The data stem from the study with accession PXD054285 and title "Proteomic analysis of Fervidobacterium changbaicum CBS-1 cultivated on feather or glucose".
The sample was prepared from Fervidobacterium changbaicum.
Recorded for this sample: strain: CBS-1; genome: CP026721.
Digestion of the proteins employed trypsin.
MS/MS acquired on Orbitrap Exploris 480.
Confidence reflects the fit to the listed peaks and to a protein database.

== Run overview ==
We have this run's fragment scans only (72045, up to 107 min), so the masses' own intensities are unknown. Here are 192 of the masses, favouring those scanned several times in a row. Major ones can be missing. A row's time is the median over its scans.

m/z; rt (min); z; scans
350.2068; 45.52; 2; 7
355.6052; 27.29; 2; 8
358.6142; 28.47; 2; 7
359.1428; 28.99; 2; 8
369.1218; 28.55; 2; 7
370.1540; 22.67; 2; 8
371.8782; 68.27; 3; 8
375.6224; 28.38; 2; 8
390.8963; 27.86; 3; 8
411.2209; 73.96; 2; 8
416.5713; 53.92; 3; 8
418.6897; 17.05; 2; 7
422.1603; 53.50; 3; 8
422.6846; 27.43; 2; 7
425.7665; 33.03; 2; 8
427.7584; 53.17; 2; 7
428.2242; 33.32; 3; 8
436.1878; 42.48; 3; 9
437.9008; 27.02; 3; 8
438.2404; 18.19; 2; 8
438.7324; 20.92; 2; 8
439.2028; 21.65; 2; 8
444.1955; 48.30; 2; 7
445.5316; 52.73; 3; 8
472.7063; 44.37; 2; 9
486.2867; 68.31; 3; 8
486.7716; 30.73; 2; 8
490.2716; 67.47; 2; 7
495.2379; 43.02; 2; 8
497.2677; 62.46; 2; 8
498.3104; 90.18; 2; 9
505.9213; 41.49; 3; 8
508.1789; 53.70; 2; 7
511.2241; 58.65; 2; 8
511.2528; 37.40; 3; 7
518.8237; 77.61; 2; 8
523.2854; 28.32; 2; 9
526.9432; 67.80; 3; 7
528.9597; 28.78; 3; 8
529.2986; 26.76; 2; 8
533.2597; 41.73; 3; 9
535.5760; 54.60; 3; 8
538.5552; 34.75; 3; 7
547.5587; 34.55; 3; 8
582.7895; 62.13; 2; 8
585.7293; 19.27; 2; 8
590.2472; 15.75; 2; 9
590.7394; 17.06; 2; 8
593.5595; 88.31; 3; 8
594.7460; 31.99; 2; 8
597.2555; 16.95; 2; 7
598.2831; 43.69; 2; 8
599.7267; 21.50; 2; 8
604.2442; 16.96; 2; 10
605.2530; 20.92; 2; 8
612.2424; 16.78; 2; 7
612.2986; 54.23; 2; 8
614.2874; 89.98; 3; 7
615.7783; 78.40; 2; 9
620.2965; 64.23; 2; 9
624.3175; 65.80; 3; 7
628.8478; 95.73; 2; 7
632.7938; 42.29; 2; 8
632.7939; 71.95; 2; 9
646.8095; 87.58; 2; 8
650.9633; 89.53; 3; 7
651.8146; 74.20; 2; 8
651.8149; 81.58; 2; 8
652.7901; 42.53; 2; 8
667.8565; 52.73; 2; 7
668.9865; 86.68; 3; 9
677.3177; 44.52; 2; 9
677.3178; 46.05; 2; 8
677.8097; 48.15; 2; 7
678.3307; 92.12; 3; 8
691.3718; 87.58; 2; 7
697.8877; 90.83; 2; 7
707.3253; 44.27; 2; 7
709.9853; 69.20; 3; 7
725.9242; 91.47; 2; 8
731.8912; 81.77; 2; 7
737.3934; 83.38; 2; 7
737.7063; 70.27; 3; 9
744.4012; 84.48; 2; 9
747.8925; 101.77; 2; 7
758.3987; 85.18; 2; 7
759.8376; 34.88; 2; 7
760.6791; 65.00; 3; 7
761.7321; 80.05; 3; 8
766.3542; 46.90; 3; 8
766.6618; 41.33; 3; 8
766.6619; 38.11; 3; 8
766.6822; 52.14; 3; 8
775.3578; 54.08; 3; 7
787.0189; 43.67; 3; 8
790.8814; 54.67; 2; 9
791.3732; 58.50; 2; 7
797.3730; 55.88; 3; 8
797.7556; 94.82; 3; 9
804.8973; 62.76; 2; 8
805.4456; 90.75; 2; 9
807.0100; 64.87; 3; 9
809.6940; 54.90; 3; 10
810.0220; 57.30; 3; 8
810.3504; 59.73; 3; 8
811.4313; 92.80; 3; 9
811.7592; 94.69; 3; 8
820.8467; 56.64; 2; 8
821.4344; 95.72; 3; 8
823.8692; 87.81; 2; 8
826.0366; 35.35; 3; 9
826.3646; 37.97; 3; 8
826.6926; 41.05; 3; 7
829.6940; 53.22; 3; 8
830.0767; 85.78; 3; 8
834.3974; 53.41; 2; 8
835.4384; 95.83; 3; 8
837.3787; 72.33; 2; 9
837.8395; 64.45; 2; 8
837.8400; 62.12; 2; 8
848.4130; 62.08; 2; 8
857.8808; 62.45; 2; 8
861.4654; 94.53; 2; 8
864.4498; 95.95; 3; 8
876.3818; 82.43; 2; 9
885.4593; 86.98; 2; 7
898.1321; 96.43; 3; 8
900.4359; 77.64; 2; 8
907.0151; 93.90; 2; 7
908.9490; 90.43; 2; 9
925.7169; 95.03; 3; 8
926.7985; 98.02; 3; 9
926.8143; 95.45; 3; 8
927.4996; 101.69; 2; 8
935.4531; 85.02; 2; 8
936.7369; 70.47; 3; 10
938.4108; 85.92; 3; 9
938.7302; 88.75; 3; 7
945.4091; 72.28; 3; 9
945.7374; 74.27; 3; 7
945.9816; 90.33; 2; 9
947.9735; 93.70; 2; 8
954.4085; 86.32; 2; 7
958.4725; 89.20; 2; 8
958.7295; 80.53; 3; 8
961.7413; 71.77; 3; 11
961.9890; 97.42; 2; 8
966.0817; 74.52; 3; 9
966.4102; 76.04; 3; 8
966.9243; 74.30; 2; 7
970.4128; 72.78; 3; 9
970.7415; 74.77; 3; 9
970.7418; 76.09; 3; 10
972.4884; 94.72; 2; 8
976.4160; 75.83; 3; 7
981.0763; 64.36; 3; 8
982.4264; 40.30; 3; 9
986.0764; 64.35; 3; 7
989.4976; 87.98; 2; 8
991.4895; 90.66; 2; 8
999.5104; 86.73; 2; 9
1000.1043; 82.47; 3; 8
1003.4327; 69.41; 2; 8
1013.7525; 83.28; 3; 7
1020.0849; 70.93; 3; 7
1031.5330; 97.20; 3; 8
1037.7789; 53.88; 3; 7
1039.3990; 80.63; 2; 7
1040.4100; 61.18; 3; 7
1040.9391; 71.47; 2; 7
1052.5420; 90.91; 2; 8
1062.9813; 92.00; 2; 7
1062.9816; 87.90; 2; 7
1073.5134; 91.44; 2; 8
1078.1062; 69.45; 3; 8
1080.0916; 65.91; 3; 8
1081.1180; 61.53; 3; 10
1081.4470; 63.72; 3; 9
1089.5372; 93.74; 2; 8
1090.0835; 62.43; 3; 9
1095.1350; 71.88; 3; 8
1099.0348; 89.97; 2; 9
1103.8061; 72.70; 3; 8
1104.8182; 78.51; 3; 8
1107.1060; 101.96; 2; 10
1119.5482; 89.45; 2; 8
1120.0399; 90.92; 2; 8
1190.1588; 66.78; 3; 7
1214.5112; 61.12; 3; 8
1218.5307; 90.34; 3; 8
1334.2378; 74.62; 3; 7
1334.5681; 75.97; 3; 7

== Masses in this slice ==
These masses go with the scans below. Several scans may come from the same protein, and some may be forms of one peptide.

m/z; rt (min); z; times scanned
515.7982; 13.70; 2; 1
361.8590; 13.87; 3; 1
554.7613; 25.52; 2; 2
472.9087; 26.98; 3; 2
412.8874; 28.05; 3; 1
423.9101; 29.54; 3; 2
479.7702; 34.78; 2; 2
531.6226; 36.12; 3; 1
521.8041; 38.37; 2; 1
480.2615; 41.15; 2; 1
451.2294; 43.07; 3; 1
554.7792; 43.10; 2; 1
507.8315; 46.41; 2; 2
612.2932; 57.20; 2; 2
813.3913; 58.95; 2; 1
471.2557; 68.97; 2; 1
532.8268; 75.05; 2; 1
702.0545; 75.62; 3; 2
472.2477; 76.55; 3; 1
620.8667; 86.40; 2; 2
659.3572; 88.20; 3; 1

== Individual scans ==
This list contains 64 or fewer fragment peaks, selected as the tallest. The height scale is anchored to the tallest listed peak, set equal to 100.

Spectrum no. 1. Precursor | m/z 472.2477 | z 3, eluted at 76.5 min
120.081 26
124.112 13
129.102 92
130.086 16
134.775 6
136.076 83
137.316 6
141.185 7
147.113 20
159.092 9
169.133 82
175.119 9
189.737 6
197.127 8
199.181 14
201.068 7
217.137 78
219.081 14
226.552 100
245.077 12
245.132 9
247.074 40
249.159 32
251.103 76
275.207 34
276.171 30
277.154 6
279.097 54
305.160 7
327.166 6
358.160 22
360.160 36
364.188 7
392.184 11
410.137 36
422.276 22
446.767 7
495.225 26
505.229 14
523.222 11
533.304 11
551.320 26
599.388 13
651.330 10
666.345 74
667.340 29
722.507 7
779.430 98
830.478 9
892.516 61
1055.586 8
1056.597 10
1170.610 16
Best candidate: IMDYIIDEFKK (prob. 99%)
Annotation: 779.430 y(6), 129.102 y(1)-H2O, 136.076 Y immonium, 217.137 a(2), 251.103 int DY-CO, 666.345 y(5), 892.516 y(7), 279.097 int DY, 247.074 int MD, 360.160 b(3), 410.137 int MDY, 275.207 y(2), 249.159 int YI-CO, 276.171 int FK, 551.320 y(4), 120.081 F immonium, 495.225 a(4), 422.276 y(3), 358.160 int IDE, 147.113 y(1), 1170.610 y(9), 130.086 y(1)-NH3, 219.081 int MD-CO, 505.229 int IDEF, 245.077 int DE, 523.222 b(4), 392.184 int DYI, 533.304 y(4)-H2O, 651.330 y(10)++, 1056.597 y(8) M+1, 245.132 b(2), 1055.586 y(8), 446.767 y(7)++, 277.154 int YI

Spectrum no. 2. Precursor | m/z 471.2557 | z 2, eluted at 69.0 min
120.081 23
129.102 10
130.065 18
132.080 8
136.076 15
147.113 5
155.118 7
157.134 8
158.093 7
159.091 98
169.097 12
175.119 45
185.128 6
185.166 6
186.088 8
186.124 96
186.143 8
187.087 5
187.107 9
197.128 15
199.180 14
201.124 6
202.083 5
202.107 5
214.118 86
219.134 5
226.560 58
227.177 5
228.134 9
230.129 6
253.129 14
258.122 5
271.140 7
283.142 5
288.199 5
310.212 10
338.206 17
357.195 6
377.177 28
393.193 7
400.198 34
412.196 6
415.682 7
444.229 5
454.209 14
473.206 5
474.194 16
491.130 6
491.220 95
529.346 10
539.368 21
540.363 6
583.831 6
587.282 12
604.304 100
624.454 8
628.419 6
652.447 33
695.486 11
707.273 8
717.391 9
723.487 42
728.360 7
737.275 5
Best candidate: [Gln->pyro-Glu]-QLILNSDR (prob. 99%)
Annotation: 604.304 y(5), 491.220 y(4), 175.119 y(1), 377.177 y(3), 338.206 b(3), 474.194 y(4)-NH3, 197.128 a(2), 587.282 y(5)-NH3, 310.212 a(3), 717.391 y(6), 158.093 y(1)-NH3, 473.206 y(4)-H2O

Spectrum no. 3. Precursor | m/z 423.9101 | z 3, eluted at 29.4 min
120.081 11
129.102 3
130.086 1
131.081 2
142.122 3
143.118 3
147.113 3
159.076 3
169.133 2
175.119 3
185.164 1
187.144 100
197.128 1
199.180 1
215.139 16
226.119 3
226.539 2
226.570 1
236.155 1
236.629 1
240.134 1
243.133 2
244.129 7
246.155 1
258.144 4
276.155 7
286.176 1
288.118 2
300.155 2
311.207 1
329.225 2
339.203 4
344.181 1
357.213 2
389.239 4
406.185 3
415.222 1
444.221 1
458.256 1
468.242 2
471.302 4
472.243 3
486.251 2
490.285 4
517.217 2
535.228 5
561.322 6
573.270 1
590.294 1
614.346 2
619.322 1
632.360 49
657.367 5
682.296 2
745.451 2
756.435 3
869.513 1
Best candidate: TGEILVGEPAKR (prob. 90%)
Annotation: 657.367 y(6), 471.302 y(4), 756.435 y(7), 175.119 y(1), 159.076 b(2), 288.118 b(3), 131.081 a(2), 869.513 y(8), 236.155 y(4)++

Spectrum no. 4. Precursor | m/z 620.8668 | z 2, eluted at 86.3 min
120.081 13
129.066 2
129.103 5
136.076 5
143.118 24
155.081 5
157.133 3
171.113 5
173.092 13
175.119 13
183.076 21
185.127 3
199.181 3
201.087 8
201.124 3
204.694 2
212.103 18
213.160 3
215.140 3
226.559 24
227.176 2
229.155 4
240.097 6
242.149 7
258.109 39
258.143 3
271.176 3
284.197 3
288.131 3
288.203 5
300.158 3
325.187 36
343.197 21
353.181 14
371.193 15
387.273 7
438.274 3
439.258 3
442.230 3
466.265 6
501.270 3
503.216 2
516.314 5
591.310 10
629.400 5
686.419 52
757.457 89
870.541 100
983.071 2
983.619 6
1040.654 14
Best candidate: EAGIIAGLEVLR (prob. 99%)
Annotation: 870.541 y(8), 757.457 y(7), 686.419 y(6), 258.109 b(3), 143.118 int GI-CO, 343.197 a(4), 183.076 b(2)-H2O, 371.193 b(4), 1040.654 y(10), 353.181 b(4)-H2O, 175.119 y(1), 173.092 a(2), 201.087 b(2), 242.149 int AGI, 387.273 y(3), 240.097 b(3)-H2O, 466.265 b(5)-H2O, 983.619 y(9), 629.400 y(5), 516.314 y(4), 171.113 int GI, 288.203 y(2), 271.176 y(2)-NH3, 284.197 int GII, 185.127 int IA, 157.133 int IA-CO, 199.181 int II-CO, 213.160 int VL, 129.066 int AG, 227.176 int II

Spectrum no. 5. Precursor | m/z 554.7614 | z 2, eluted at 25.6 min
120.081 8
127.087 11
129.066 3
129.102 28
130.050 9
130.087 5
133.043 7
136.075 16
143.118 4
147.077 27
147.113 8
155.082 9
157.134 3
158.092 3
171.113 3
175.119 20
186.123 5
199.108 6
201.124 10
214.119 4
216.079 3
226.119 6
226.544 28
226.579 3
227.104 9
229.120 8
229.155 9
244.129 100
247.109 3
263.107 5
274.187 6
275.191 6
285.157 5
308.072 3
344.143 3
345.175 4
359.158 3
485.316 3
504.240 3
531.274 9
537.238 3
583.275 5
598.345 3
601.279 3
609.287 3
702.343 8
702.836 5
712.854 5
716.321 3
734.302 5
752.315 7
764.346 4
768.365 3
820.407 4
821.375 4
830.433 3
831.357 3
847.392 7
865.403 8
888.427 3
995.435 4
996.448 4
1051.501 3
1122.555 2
Best candidate: IDDKEYTPQ (prob. 99%)
Annotation: 244.129 y(2), 147.077 y(1), 136.075 Y immonium, 201.124 a(2), 227.104 y(2)-NH3, 130.050 y(1)-NH3, 865.403 b(7), 229.120 b(2), 847.392 b(7)-H2O, 226.119 y(2)-H2O, 199.108 int TP, 583.275 b(5)-H2O, 345.175 y(3), 764.346 b(6), 995.435 y(8), 359.158 int DDK, 129.066 y(1)-H2O, 171.113 int TP-CO, 601.279 b(5), 344.143 b(3)

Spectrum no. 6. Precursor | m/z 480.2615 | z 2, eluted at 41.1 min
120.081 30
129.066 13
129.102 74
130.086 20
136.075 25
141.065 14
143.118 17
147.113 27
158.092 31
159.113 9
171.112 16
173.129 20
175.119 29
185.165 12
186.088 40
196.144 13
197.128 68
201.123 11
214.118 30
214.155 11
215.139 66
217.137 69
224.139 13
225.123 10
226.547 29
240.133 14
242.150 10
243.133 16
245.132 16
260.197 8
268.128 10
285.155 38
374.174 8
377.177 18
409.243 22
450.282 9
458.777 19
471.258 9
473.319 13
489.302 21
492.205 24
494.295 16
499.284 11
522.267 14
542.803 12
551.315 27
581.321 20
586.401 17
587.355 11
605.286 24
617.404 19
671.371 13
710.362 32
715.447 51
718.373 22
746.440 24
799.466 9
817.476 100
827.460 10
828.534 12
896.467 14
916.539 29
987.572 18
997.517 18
Best candidate: QLILN[Deamidated]SDR (prob. 90%)
Annotation: 158.092 y(1)-NH3, 175.119 y(1), 492.205 y(4), 605.286 y(5), 718.373 y(6), 377.177 y(3), 224.139 b(2)-H2O, 214.155 a(2), 225.123 b(2)-NH3, 242.150 b(2), 471.258 precursor-H2O++

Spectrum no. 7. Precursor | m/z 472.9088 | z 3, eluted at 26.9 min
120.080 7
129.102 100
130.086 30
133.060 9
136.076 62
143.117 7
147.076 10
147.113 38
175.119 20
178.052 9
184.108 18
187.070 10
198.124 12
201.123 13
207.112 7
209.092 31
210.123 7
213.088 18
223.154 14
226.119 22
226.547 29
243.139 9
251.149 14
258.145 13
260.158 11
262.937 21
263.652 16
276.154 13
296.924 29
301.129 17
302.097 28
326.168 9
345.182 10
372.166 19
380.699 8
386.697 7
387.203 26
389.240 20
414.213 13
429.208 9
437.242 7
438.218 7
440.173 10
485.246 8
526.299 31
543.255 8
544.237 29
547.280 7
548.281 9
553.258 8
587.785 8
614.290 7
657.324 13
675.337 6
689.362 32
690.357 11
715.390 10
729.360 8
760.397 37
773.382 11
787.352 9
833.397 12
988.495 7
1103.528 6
Best candidate: NKADDLAYHIEK (prob. 99%)
Annotation: 129.102 y(1)-H2O, 136.076 Y immonium, 147.113 y(1), 760.397 y(6), 689.362 y(5), 526.299 y(4), 130.086 y(1)-NH3, 544.237 b(5), 302.097 int ADD, 226.119 b(2)-NH3, 389.240 y(3), 372.166 int AYH, 263.652 y(4)++, 657.324 b(6), 258.145 y(2)-H2O, 276.154 y(2), 414.213 int YHI, 345.182 y(5)++, 429.208 b(4), 543.255 int YHIE, 485.246 int LAYH, 380.699 y(6)++, 587.785 y(10)++, 437.242 y(7)++, 988.495 y(8), 1103.528 y(9)

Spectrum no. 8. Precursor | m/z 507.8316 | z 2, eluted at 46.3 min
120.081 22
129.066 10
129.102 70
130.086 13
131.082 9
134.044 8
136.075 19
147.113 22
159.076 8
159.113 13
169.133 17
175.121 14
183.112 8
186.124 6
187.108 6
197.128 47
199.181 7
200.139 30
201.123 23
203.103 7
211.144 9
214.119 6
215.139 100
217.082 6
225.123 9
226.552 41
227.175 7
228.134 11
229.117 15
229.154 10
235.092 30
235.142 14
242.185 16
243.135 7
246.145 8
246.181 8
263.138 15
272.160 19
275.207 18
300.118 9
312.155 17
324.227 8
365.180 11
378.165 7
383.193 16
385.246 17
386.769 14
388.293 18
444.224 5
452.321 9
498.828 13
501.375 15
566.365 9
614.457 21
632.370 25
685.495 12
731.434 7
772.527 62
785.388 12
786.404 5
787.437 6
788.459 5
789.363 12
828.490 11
Best candidate: EISALILKK (prob. 99%)
Annotation: 215.139 a(2), 129.102 y(1)-H2O, 772.527 y(7), 147.113 y(1), 614.457 y(5), 272.160 int ISA, 275.207 y(2), 388.293 y(3), 312.155 b(3)-H2O, 385.246 int ISAL, 383.193 b(4)-H2O, 501.375 y(4), 386.769 y(7)++, 130.086 y(1)-NH3, 498.828 precursor-H2O++, 685.495 y(6), 225.123 b(2)-H2O, 243.135 b(2)

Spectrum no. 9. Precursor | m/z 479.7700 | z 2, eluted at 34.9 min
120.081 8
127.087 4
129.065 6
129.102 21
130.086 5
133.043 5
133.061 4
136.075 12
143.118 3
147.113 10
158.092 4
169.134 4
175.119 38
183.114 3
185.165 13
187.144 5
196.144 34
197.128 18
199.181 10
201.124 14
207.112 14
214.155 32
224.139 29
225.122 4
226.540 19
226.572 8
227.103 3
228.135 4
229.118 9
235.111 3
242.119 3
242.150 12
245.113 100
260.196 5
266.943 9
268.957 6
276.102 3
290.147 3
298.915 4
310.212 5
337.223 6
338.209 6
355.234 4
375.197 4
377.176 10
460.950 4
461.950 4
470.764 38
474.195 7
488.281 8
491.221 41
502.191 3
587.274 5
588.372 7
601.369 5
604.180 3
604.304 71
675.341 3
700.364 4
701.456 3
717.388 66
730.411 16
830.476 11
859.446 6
Compared with scan 6, the neutral mass is about 0.98 Da lighter. Shared peaks include that scan's b(2), y(1) and y(3). Moved by the same mass: that scan's y(4) to 491.221, y(5) to 604.304, y(6) to 717.388.
Best candidate: QLILNSDR (prob. 99%)
Annotation: 604.304 y(5), 717.388 y(6), 491.221 y(4), 470.764 precursor-H2O++, 175.119 y(1), 214.155 a(2), 224.139 b(2)-H2O, 242.150 b(2), 830.476 y(7), 377.176 y(3), 474.195 y(4)-NH3, 338.209 b(3)-NH3, 337.223 b(3)-H2O, 587.274 y(5)-NH3, 158.092 y(1)-NH3, 355.234 b(3), 225.122 b(2)-NH3, 228.135 int LN, 700.364 y(6)-NH3, 290.147 y(2)

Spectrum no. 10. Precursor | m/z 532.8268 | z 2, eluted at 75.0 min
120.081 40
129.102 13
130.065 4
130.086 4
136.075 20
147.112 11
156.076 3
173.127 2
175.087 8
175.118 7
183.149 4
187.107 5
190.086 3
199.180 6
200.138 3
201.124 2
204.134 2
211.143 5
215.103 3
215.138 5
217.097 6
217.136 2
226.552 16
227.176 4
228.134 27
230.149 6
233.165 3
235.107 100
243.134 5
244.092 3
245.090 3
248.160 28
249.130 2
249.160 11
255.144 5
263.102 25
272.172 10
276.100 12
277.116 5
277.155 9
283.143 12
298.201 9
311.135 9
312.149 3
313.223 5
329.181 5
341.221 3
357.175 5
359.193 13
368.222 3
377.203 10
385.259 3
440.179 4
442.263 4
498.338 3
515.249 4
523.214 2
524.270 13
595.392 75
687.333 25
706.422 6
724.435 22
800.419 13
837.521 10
Best candidate: GGLLEPIIPR (prob. 99%)
Annotation: 595.392 y(5), 228.134 b(3), 724.435 y(6), 837.521 y(7), 272.172 y(2), 298.201 y(5)++, 175.118 y(1), 706.422 y(6)-H2O, 255.144 y(2)-NH3, 313.223 a(4), 200.138 a(3), 498.338 y(4), 385.259 y(3), 341.221 b(4)

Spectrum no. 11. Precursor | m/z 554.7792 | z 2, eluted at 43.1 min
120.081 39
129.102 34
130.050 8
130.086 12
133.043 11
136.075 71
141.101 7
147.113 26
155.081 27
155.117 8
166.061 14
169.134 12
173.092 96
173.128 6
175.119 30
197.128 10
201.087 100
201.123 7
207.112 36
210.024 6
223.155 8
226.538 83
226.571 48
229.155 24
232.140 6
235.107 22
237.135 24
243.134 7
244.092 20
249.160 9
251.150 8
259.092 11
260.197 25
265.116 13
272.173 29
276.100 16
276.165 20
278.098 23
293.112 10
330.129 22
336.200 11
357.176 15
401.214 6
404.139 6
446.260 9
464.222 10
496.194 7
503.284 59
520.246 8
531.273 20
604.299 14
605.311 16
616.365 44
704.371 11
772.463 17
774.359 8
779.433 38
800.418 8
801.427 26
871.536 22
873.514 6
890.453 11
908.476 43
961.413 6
Best candidate: AEEYLGGEIK (prob. 99%)
Annotation: 201.087 b(2), 173.092 a(2), 136.075 Y immonium, 503.284 y(5), 616.365 y(6), 908.476 y(8), 779.433 y(7), 129.102 y(1)-H2O, 147.113 y(1), 260.197 y(2), 330.129 b(3), 244.092 int GGE, 357.176 int LGGE, 130.086 y(1)-NH3, 890.453 y(8)-H2O, 446.260 y(4)

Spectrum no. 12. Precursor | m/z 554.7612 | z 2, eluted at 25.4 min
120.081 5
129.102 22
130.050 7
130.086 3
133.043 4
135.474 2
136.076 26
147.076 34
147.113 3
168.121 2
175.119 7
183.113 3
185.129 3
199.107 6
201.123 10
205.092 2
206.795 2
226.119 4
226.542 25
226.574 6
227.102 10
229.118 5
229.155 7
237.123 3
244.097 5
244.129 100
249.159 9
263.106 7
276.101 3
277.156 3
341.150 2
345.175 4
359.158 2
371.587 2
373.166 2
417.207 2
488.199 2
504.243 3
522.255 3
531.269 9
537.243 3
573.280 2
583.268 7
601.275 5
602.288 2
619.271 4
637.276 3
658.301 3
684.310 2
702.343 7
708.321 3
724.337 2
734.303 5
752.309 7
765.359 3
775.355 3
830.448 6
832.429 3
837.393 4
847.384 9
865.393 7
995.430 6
The same precursor as scan 5 and at about the same time. Recurring here: that scan's b(2), b(7), y(1), y(2), y(3) and y(8).
Best candidate: IDDKEYTPQ (prob. 99%)
Annotation: 244.129 y(2), 147.076 y(1), 136.076 Y immonium, 201.123 a(2), 227.102 y(2)-NH3, 847.384 b(7)-H2O, 583.268 b(5)-H2O, 865.393 b(7), 130.050 y(1)-NH3, 995.430 y(8), 199.107 int TP, 229.118 b(2), 226.119 y(2)-H2O, 619.271 y(5)-H2O, 837.393 a(7), 345.175 y(3), 637.276 y(5), 522.255 int KEYT, 359.158 int DDK, 488.199 int DDKE

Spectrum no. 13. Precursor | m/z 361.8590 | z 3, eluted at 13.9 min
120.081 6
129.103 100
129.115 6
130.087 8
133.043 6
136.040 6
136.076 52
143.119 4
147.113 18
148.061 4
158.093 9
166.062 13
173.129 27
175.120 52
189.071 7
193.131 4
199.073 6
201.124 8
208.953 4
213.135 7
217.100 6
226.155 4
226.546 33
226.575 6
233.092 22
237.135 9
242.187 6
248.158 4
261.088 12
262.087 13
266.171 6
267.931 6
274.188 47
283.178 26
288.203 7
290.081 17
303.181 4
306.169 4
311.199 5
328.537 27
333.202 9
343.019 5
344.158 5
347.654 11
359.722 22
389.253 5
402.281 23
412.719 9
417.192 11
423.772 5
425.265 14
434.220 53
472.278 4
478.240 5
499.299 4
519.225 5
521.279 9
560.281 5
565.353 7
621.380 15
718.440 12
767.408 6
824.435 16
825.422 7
Best candidate: KMGSDYKVR (prob. 99%)
Annotation: 136.076 Y immonium, 175.120 y(1), 274.188 y(2), 283.178 y(4)++, 402.281 y(3), 824.435 y(7), 158.093 y(1)-NH3, 412.719 y(7)++, 565.353 y(4), 767.408 y(6), 129.115 R immonium, 519.225 b(5), 478.240 y(8)++, 193.131 y(3)-NH3++

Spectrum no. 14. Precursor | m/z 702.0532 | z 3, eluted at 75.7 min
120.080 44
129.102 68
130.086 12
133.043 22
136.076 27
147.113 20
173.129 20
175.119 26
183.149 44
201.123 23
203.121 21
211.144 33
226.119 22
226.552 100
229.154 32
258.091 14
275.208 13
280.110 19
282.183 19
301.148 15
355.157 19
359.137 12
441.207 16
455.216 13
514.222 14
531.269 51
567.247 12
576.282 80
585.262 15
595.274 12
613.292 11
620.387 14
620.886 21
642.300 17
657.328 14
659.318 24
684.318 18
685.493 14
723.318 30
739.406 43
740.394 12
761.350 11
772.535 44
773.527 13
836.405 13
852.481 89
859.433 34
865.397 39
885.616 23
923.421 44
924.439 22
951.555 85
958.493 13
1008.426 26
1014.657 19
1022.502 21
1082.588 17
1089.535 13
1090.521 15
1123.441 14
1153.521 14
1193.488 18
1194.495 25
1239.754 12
Compared with scan 8, the neutral mass is about 1089.49 Da heavier. The peaks in common include that scan's y(1), y(2), y(6) and y(7).
Best candidate: IDDKEYTPQEISALILKK (prob. 90%)
Annotation: 129.102 y(1)-H2O, 772.535 y(7), 865.397 b(7), 136.076 Y immonium, 885.616 y(8), 201.123 a(2), 620.886 y(11)++ M+1, 147.113 y(1), 1014.657 y(9), 1090.521 b(9), 301.148 b(5)++, 620.387 y(11)++, 685.493 y(6), 455.216 b(4)-NH3, 275.208 y(2), 1239.754 y(11), 130.086 y(1)-NH3
Looks chimeric with: IGVKPEDIVMVSIM[Oxidation]PC[Carbamidomethyl]TAK, charge 3, m/z 702.03; its peaks: 576.282 y(5), 723.318 y(6), 836.405 y(7), 852.481 b(8), 951.555 b(9), 1022.502 y(9), 1082.588 b(10)

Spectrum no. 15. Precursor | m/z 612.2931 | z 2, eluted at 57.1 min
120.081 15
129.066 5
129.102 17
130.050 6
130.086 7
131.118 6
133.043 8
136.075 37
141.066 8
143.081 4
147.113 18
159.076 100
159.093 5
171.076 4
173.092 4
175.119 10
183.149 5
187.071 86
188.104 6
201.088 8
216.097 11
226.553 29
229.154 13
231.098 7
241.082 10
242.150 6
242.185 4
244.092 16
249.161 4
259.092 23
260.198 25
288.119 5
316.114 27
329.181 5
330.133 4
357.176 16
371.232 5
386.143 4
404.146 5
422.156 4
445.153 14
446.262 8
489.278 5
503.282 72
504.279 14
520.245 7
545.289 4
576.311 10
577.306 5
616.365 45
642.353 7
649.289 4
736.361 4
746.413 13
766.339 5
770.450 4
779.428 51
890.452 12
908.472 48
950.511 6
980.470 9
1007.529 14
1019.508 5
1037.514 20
Relative to scan 11, the neutral mass is about 115.03 Da heavier. Shared peaks include scan 11's y(1), y(2), y(4), y(5), y(6), y(7) and y(8). Moved by the same mass: that scan's b(2) to 316.114 (b(3) here), b(3) to 445.153 (b(4) here).
Best candidate: DAEEYLGGEIK (prob. 99%)
Annotation: 159.076 a(2), 187.071 b(2), 503.282 y(5), 779.428 y(7), 908.472 y(8), 616.365 y(6), 136.075 Y immonium, 316.114 b(3), 260.198 y(2), 259.092 int EE, 1037.514 y(9), 147.113 y(1), 129.102 y(1)-H2O, 244.092 int GGE, 357.176 int LGGE, 445.153 b(4), 890.452 y(8)-H2O, 241.082 int EE-H2O, 201.088 int AE, 446.262 y(4), 130.086 y(1)-NH3, 231.098 int EE-CO, 371.232 y(3)-H2O, 288.119 a(3), 404.146 int EEY-H2O, 1019.508 y(9)-H2O, 173.092 int AE-CO, 242.185 y(2)-H2O, 422.156 int EEY

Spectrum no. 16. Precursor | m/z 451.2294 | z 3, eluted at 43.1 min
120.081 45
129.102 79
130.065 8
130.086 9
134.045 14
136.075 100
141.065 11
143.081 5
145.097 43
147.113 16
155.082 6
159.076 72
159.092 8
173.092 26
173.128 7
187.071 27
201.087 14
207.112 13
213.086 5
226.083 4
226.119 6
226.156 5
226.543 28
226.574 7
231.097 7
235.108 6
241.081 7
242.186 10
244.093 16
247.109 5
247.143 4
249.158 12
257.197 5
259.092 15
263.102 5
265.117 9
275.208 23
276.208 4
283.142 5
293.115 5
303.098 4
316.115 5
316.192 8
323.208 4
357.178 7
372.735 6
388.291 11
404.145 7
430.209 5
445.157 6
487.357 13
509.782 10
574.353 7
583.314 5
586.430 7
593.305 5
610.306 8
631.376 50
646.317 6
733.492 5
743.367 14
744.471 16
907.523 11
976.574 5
Relative to scan 15, the neutral mass is about 128.09 Da heavier. The peaks in common include that scan's b(2), b(3), b(4) and y(1). Moved by the same mass: scan 15's y(2) to 388.291 (y(3) here), y(4) to 574.353 (y(5) here), y(5) to 631.376 (y(6) here), y(6) to 744.471 (y(7) here), y(7) to 907.523 (y(8) here).
Best candidate: DAEEYLGGEIKK (prob. 99%)
Annotation: 136.075 Y immonium, 129.102 y(1)-H2O, 159.076 a(2), 631.376 y(6), 187.071 b(2), 173.092 int AE-CO, 275.208 y(2), 147.113 y(1), 744.471 y(7), 244.093 int GGE, 259.092 int EE, 201.087 int AE, 388.291 y(3), 907.523 y(8), 242.186 int IK, 509.782 y(9)-H2O++, 265.117 int EY-CO, 130.086 y(1)-NH3, 610.306 y(11)-NH3++, 316.192 y(6)++, 357.178 int LGGE, 231.097 int EE-CO, 574.353 y(5), 241.081 int EE-H2O, 445.157 b(4), 372.735 y(7)++, 316.115 b(3), 293.115 int EY, 257.197 y(2)-H2O, 583.314 y(10)++, 226.083 int GGE-H2O

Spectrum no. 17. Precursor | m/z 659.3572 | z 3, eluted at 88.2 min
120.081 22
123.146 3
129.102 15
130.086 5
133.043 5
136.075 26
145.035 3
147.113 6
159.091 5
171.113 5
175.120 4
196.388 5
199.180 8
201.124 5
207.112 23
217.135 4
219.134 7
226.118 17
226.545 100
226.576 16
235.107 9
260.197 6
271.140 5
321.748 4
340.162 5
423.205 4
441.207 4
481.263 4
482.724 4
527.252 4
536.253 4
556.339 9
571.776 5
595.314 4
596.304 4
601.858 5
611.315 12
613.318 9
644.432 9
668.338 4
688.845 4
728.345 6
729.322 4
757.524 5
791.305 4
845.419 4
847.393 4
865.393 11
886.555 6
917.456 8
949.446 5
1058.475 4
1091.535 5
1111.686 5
Compared with scan 14, this peptide measures about 128.09 Da lighter. Recurring here: scan 14's b(7) and y(1). Moved by the same mass, divided by the ion's charge: scan 14's y(7) to 644.432 (y(6) here), y(8) to 757.524 (y(7) here), y(9) to 886.555 (y(8) here), y(11) to 1111.686 (y(10) here), y(11)++ to 556.339 (y(10)++ here).
Best candidate: IDDKEYTPQEISALILK (prob. 90%)
Annotation: 136.075 Y immonium, 129.102 y(1)-H2O, 865.393 b(7), 556.339 y(10)++, 644.432 y(6), 260.197 y(2), 886.555 y(8), 147.113 y(1), 130.086 y(1)-NH3, 757.524 y(7), 1111.686 y(10), 201.124 a(2), 847.393 b(7)-H2O

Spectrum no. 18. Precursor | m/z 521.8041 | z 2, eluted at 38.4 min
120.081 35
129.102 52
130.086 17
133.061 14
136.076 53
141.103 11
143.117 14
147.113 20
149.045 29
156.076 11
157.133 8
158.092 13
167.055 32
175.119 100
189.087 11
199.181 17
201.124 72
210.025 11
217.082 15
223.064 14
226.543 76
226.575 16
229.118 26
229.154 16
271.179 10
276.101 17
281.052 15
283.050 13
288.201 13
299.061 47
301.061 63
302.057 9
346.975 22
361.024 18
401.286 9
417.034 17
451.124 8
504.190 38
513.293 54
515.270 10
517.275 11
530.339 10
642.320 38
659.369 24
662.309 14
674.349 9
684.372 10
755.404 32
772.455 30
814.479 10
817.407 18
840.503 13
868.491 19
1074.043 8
Best candidate: NRLEEIIR (prob. 99%)
Annotation: 175.119 y(1), 513.293 precursor-NH3++, 642.320 b(5), 755.404 b(6), 772.455 y(6), 659.369 y(5), 868.491 b(7), 288.201 y(2), 158.092 y(1)-NH3, 530.339 y(4), 271.179 y(2)-NH3, 401.286 y(3)

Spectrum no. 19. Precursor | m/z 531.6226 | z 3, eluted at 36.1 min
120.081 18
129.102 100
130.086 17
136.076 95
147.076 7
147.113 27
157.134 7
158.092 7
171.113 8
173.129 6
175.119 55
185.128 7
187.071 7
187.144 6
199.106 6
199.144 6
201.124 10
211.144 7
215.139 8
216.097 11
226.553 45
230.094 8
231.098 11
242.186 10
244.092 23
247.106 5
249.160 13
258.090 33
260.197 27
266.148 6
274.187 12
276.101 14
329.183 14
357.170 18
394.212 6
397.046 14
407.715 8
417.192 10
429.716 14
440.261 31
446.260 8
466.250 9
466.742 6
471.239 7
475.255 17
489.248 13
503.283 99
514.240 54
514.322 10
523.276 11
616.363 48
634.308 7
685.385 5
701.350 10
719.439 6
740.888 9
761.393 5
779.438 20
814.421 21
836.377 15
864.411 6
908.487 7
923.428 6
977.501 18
Against scan 15, the neutral mass is about 369.27 Da heavier. The peaks in common include that scan's y(1), y(2), y(4), y(5), y(6), y(7) and y(8). Shifted by that mass: scan 15's b(3) to 685.385 (b(6) here), b(4) to 814.421 (b(7) here).
Best candidate: LKKDAEEYLGGEIK (prob. 99%)
Annotation: 129.102 y(1)-H2O, 503.283 y(5), 136.076 Y immonium, 616.363 y(6), 260.197 y(2), 147.113 y(1), 244.092 int GGE, 814.421 b(7), 779.438 y(7), 977.501 b(8), 130.086 y(1)-NH3, 489.248 b(8)++, 242.186 b(2), 446.260 y(4), 407.715 b(7)++, 908.487 y(8), 685.385 b(6)

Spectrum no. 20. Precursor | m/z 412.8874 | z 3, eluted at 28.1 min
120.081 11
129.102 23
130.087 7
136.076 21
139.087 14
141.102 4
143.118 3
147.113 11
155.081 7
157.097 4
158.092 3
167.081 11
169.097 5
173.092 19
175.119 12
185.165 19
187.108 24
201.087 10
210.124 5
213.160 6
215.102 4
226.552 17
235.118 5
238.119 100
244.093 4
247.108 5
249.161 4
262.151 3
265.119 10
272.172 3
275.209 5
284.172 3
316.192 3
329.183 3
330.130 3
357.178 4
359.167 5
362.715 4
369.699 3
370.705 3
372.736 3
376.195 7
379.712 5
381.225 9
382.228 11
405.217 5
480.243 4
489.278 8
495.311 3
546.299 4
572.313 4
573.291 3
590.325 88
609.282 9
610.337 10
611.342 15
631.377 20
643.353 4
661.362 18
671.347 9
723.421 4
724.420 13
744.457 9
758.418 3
Compared with scan 16, the neutral mass is about 115.03 Da lighter. Shared peaks include that scan's y(1), y(2), y(6), y(6)++, y(7) and y(7)++. Shifted by that mass: scan 16's b(3) to 201.087 (b(2) here), b(4) to 330.130 (b(3) here).
Best candidate: AEEYLGGEIKK (prob. 80%) / another sequence or form (prob. 20%)
Annotation: 129.102 y(1)-H2O, 136.076 Y immonium, 631.377 y(6), 173.092 a(2), 147.113 y(1), 201.087 b(2), 744.457 y(7), 130.087 y(1)-NH3, 275.209 y(2), 316.192 y(6)++, 372.736 y(7)++, 330.130 b(3)

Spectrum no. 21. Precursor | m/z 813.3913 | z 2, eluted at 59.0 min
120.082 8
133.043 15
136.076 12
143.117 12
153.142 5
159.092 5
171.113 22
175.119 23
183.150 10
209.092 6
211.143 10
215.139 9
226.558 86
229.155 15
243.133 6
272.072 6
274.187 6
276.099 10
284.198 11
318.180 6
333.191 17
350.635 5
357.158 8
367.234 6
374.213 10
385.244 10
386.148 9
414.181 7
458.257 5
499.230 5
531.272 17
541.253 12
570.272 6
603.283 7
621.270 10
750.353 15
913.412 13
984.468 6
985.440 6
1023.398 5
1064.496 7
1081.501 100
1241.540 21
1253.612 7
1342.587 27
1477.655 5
Best candidate: AVITC[Carbamidomethyl]PAYFNDAQR (prob. 99%)
Annotation: 1081.501 y(9), 1342.587 y(11), 175.119 y(1), 171.113 b(2), 1241.540 y(10), 750.353 y(6), 133.043 C(cam) immonium, 913.412 y(7), 541.253 y(9)++, 136.076 Y immonium, 143.117 a(2), 284.198 b(3), 621.270 y(10)++, 385.244 b(4), 374.213 y(3), 215.139 int IT, 120.082 F immonium, 603.283 y(5), 1064.496 y(9)-NH3, 984.468 y(8), 367.234 b(4)-H2O

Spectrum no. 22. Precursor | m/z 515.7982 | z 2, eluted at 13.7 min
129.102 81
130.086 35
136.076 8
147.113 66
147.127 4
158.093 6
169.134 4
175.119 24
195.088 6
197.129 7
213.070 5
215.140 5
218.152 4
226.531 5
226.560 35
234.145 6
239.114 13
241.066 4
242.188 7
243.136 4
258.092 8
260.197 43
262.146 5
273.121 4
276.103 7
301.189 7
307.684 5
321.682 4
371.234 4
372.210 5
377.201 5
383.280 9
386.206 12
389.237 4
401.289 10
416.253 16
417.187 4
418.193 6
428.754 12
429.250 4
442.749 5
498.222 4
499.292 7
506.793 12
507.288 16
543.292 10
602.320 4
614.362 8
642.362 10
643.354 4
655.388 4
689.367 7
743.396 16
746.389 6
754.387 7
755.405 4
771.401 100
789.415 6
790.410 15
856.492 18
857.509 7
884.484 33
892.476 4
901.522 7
Best candidate: KREEVELK (prob. 95%)
Annotation: 771.401 b(6), 129.102 y(1)-H2O, 147.113 y(1), 260.197 y(2), 130.086 y(1)-NH3, 884.484 b(7), 856.492 a(7), 507.288 precursor-NH3++, 506.793 precursor-H2O++, 386.206 b(6)++, 543.292 b(4), 642.362 b(5), 614.362 a(5), 754.387 b(6)-NH3, 242.188 y(2)-H2O, 746.389 y(6), 215.140 int EL-CO, 442.749 b(7)++, 377.201 b(6)-H2O++, 372.210 y(3)-NH3, 243.136 int EL, 371.234 y(3)-H2O, 389.237 y(3), 321.682 b(5)++

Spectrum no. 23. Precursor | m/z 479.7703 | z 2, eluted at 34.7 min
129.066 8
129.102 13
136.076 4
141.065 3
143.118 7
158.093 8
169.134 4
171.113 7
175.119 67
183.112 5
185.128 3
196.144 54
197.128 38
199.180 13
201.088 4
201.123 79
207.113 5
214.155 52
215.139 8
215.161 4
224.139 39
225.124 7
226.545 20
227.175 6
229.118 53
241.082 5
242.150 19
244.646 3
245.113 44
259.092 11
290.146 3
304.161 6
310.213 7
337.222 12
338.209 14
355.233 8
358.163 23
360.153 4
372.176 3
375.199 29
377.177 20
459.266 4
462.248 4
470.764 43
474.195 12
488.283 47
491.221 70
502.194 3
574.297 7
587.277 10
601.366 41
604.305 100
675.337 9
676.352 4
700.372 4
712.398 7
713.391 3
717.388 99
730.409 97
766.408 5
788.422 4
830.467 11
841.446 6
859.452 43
The same precursor as scan 9 and at about the same time. The peaks in common include scan 9's b(3), y(1), y(2), y(3), y(4), y(5), y(6) and y(7).
Best candidate: QLILNSDR (prob. 99%)
Annotation: 604.305 y(5), 717.388 y(6), 491.221 y(4), 175.119 y(1), 214.155 a(2), 470.764 precursor-H2O++, 224.139 b(2)-H2O, 377.177 y(3), 242.150 b(2), 338.209 b(3)-NH3, 199.180 int LI-CO, 337.222 b(3)-H2O, 474.195 y(4)-NH3, 830.467 y(7), 587.277 y(5)-NH3, 355.233 b(3), 158.093 y(1)-NH3, 225.124 b(2)-NH3, 227.175 int LI, 766.408 b(7)-H2O, 360.153 y(3)-NH3, 215.161 a(2) M+1, 290.146 y(2)

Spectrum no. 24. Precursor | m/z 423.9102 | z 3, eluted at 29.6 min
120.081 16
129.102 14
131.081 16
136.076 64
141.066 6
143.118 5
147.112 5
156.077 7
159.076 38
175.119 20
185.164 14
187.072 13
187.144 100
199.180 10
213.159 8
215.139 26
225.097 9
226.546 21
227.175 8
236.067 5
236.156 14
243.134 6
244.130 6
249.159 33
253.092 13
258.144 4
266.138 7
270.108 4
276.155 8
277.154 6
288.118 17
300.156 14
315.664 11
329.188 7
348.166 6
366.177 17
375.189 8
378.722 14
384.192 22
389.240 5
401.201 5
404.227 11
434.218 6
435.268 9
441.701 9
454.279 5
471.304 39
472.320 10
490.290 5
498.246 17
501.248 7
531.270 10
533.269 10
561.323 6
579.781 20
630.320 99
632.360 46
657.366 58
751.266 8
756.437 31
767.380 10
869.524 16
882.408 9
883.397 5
The same precursor as scan 3 and at about the same time. Recurring here: scan 3's b(2), b(3), y(1), y(4), y(4)++, y(6), y(7) and y(8).
Best candidate: TGEILVGEPAKR (prob. 99%)
Annotation: 657.366 y(6), 471.304 y(4), 159.076 b(2), 756.437 y(7), 175.119 y(1), 288.118 b(3), 131.081 a(2), 869.524 y(8), 300.156 int GEI, 378.722 y(7)++, 236.156 y(4)++, 435.268 y(8)++, 329.188 y(6)++, 141.066 b(2)-H2O, 401.201 b(4), 454.279 y(4)-NH3, 270.108 b(3)-H2O
Looks chimeric with: LYLDHPEASAR, charge 3, m/z 424.55; its peaks: 277.154 b(2), 404.227 y(4), 533.269 y(5), 630.320 y(6), 767.380 y(7), 882.408 y(8)

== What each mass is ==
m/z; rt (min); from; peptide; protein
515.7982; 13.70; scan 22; KREEVELK; dnaK
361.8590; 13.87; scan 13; KMGSDYKVR; dnaK
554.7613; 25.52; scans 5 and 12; IDDKEYTPQ; dnaK
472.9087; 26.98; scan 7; NKADDLAYHIEK; dnaK
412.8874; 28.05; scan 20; AEEYLGGEIKK (uncertain); dnaK, if the peptide is right
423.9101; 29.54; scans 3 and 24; TGEILVGEPAKR; dnaK
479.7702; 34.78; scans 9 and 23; QLILNSDR; dnaK
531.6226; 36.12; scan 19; LKKDAEEYLGGEIK; dnaK
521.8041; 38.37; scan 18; NRLEEIIR; dnaK
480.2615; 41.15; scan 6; QLILN[Deamidated]SDR; dnaK
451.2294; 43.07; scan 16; DAEEYLGGEIKK; dnaK
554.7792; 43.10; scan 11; AEEYLGGEIK; dnaK
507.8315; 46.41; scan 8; EISALILKK; dnaK
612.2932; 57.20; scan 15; DAEEYLGGEIK; dnaK
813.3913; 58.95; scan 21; AVITC[Carbamidomethyl]PAYFNDAQR; dnaK
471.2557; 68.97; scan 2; [Gln->pyro-Glu]-QLILNSDR; dnaK
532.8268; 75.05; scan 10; GGLLEPIIPR; dnaK
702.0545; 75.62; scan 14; IDDKEYTPQEISALILKK; dnaK
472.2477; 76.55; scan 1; IMDYIIDEFKK; dnaK
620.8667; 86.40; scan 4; EAGIIAGLEVLR; dnaK
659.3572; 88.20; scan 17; IDDKEYTPQEISALILK; dnaK

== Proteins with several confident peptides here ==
- Scans 1, 2, 3, 4, 5, 6, 7, 8, 9, 10, 11, 12, 13, 14, 15, 16, 17, 18, 19, 21, 22, 23 and 24: 18 peptides of Chaperone protein DnaK (dnaK, A0ABX5QS20). These scans cover residues 49-68, 76-131, 136-147, 212-222, 385-394, 509-528 and 543-550 of its 595 residues. Scan 20 may belong here too.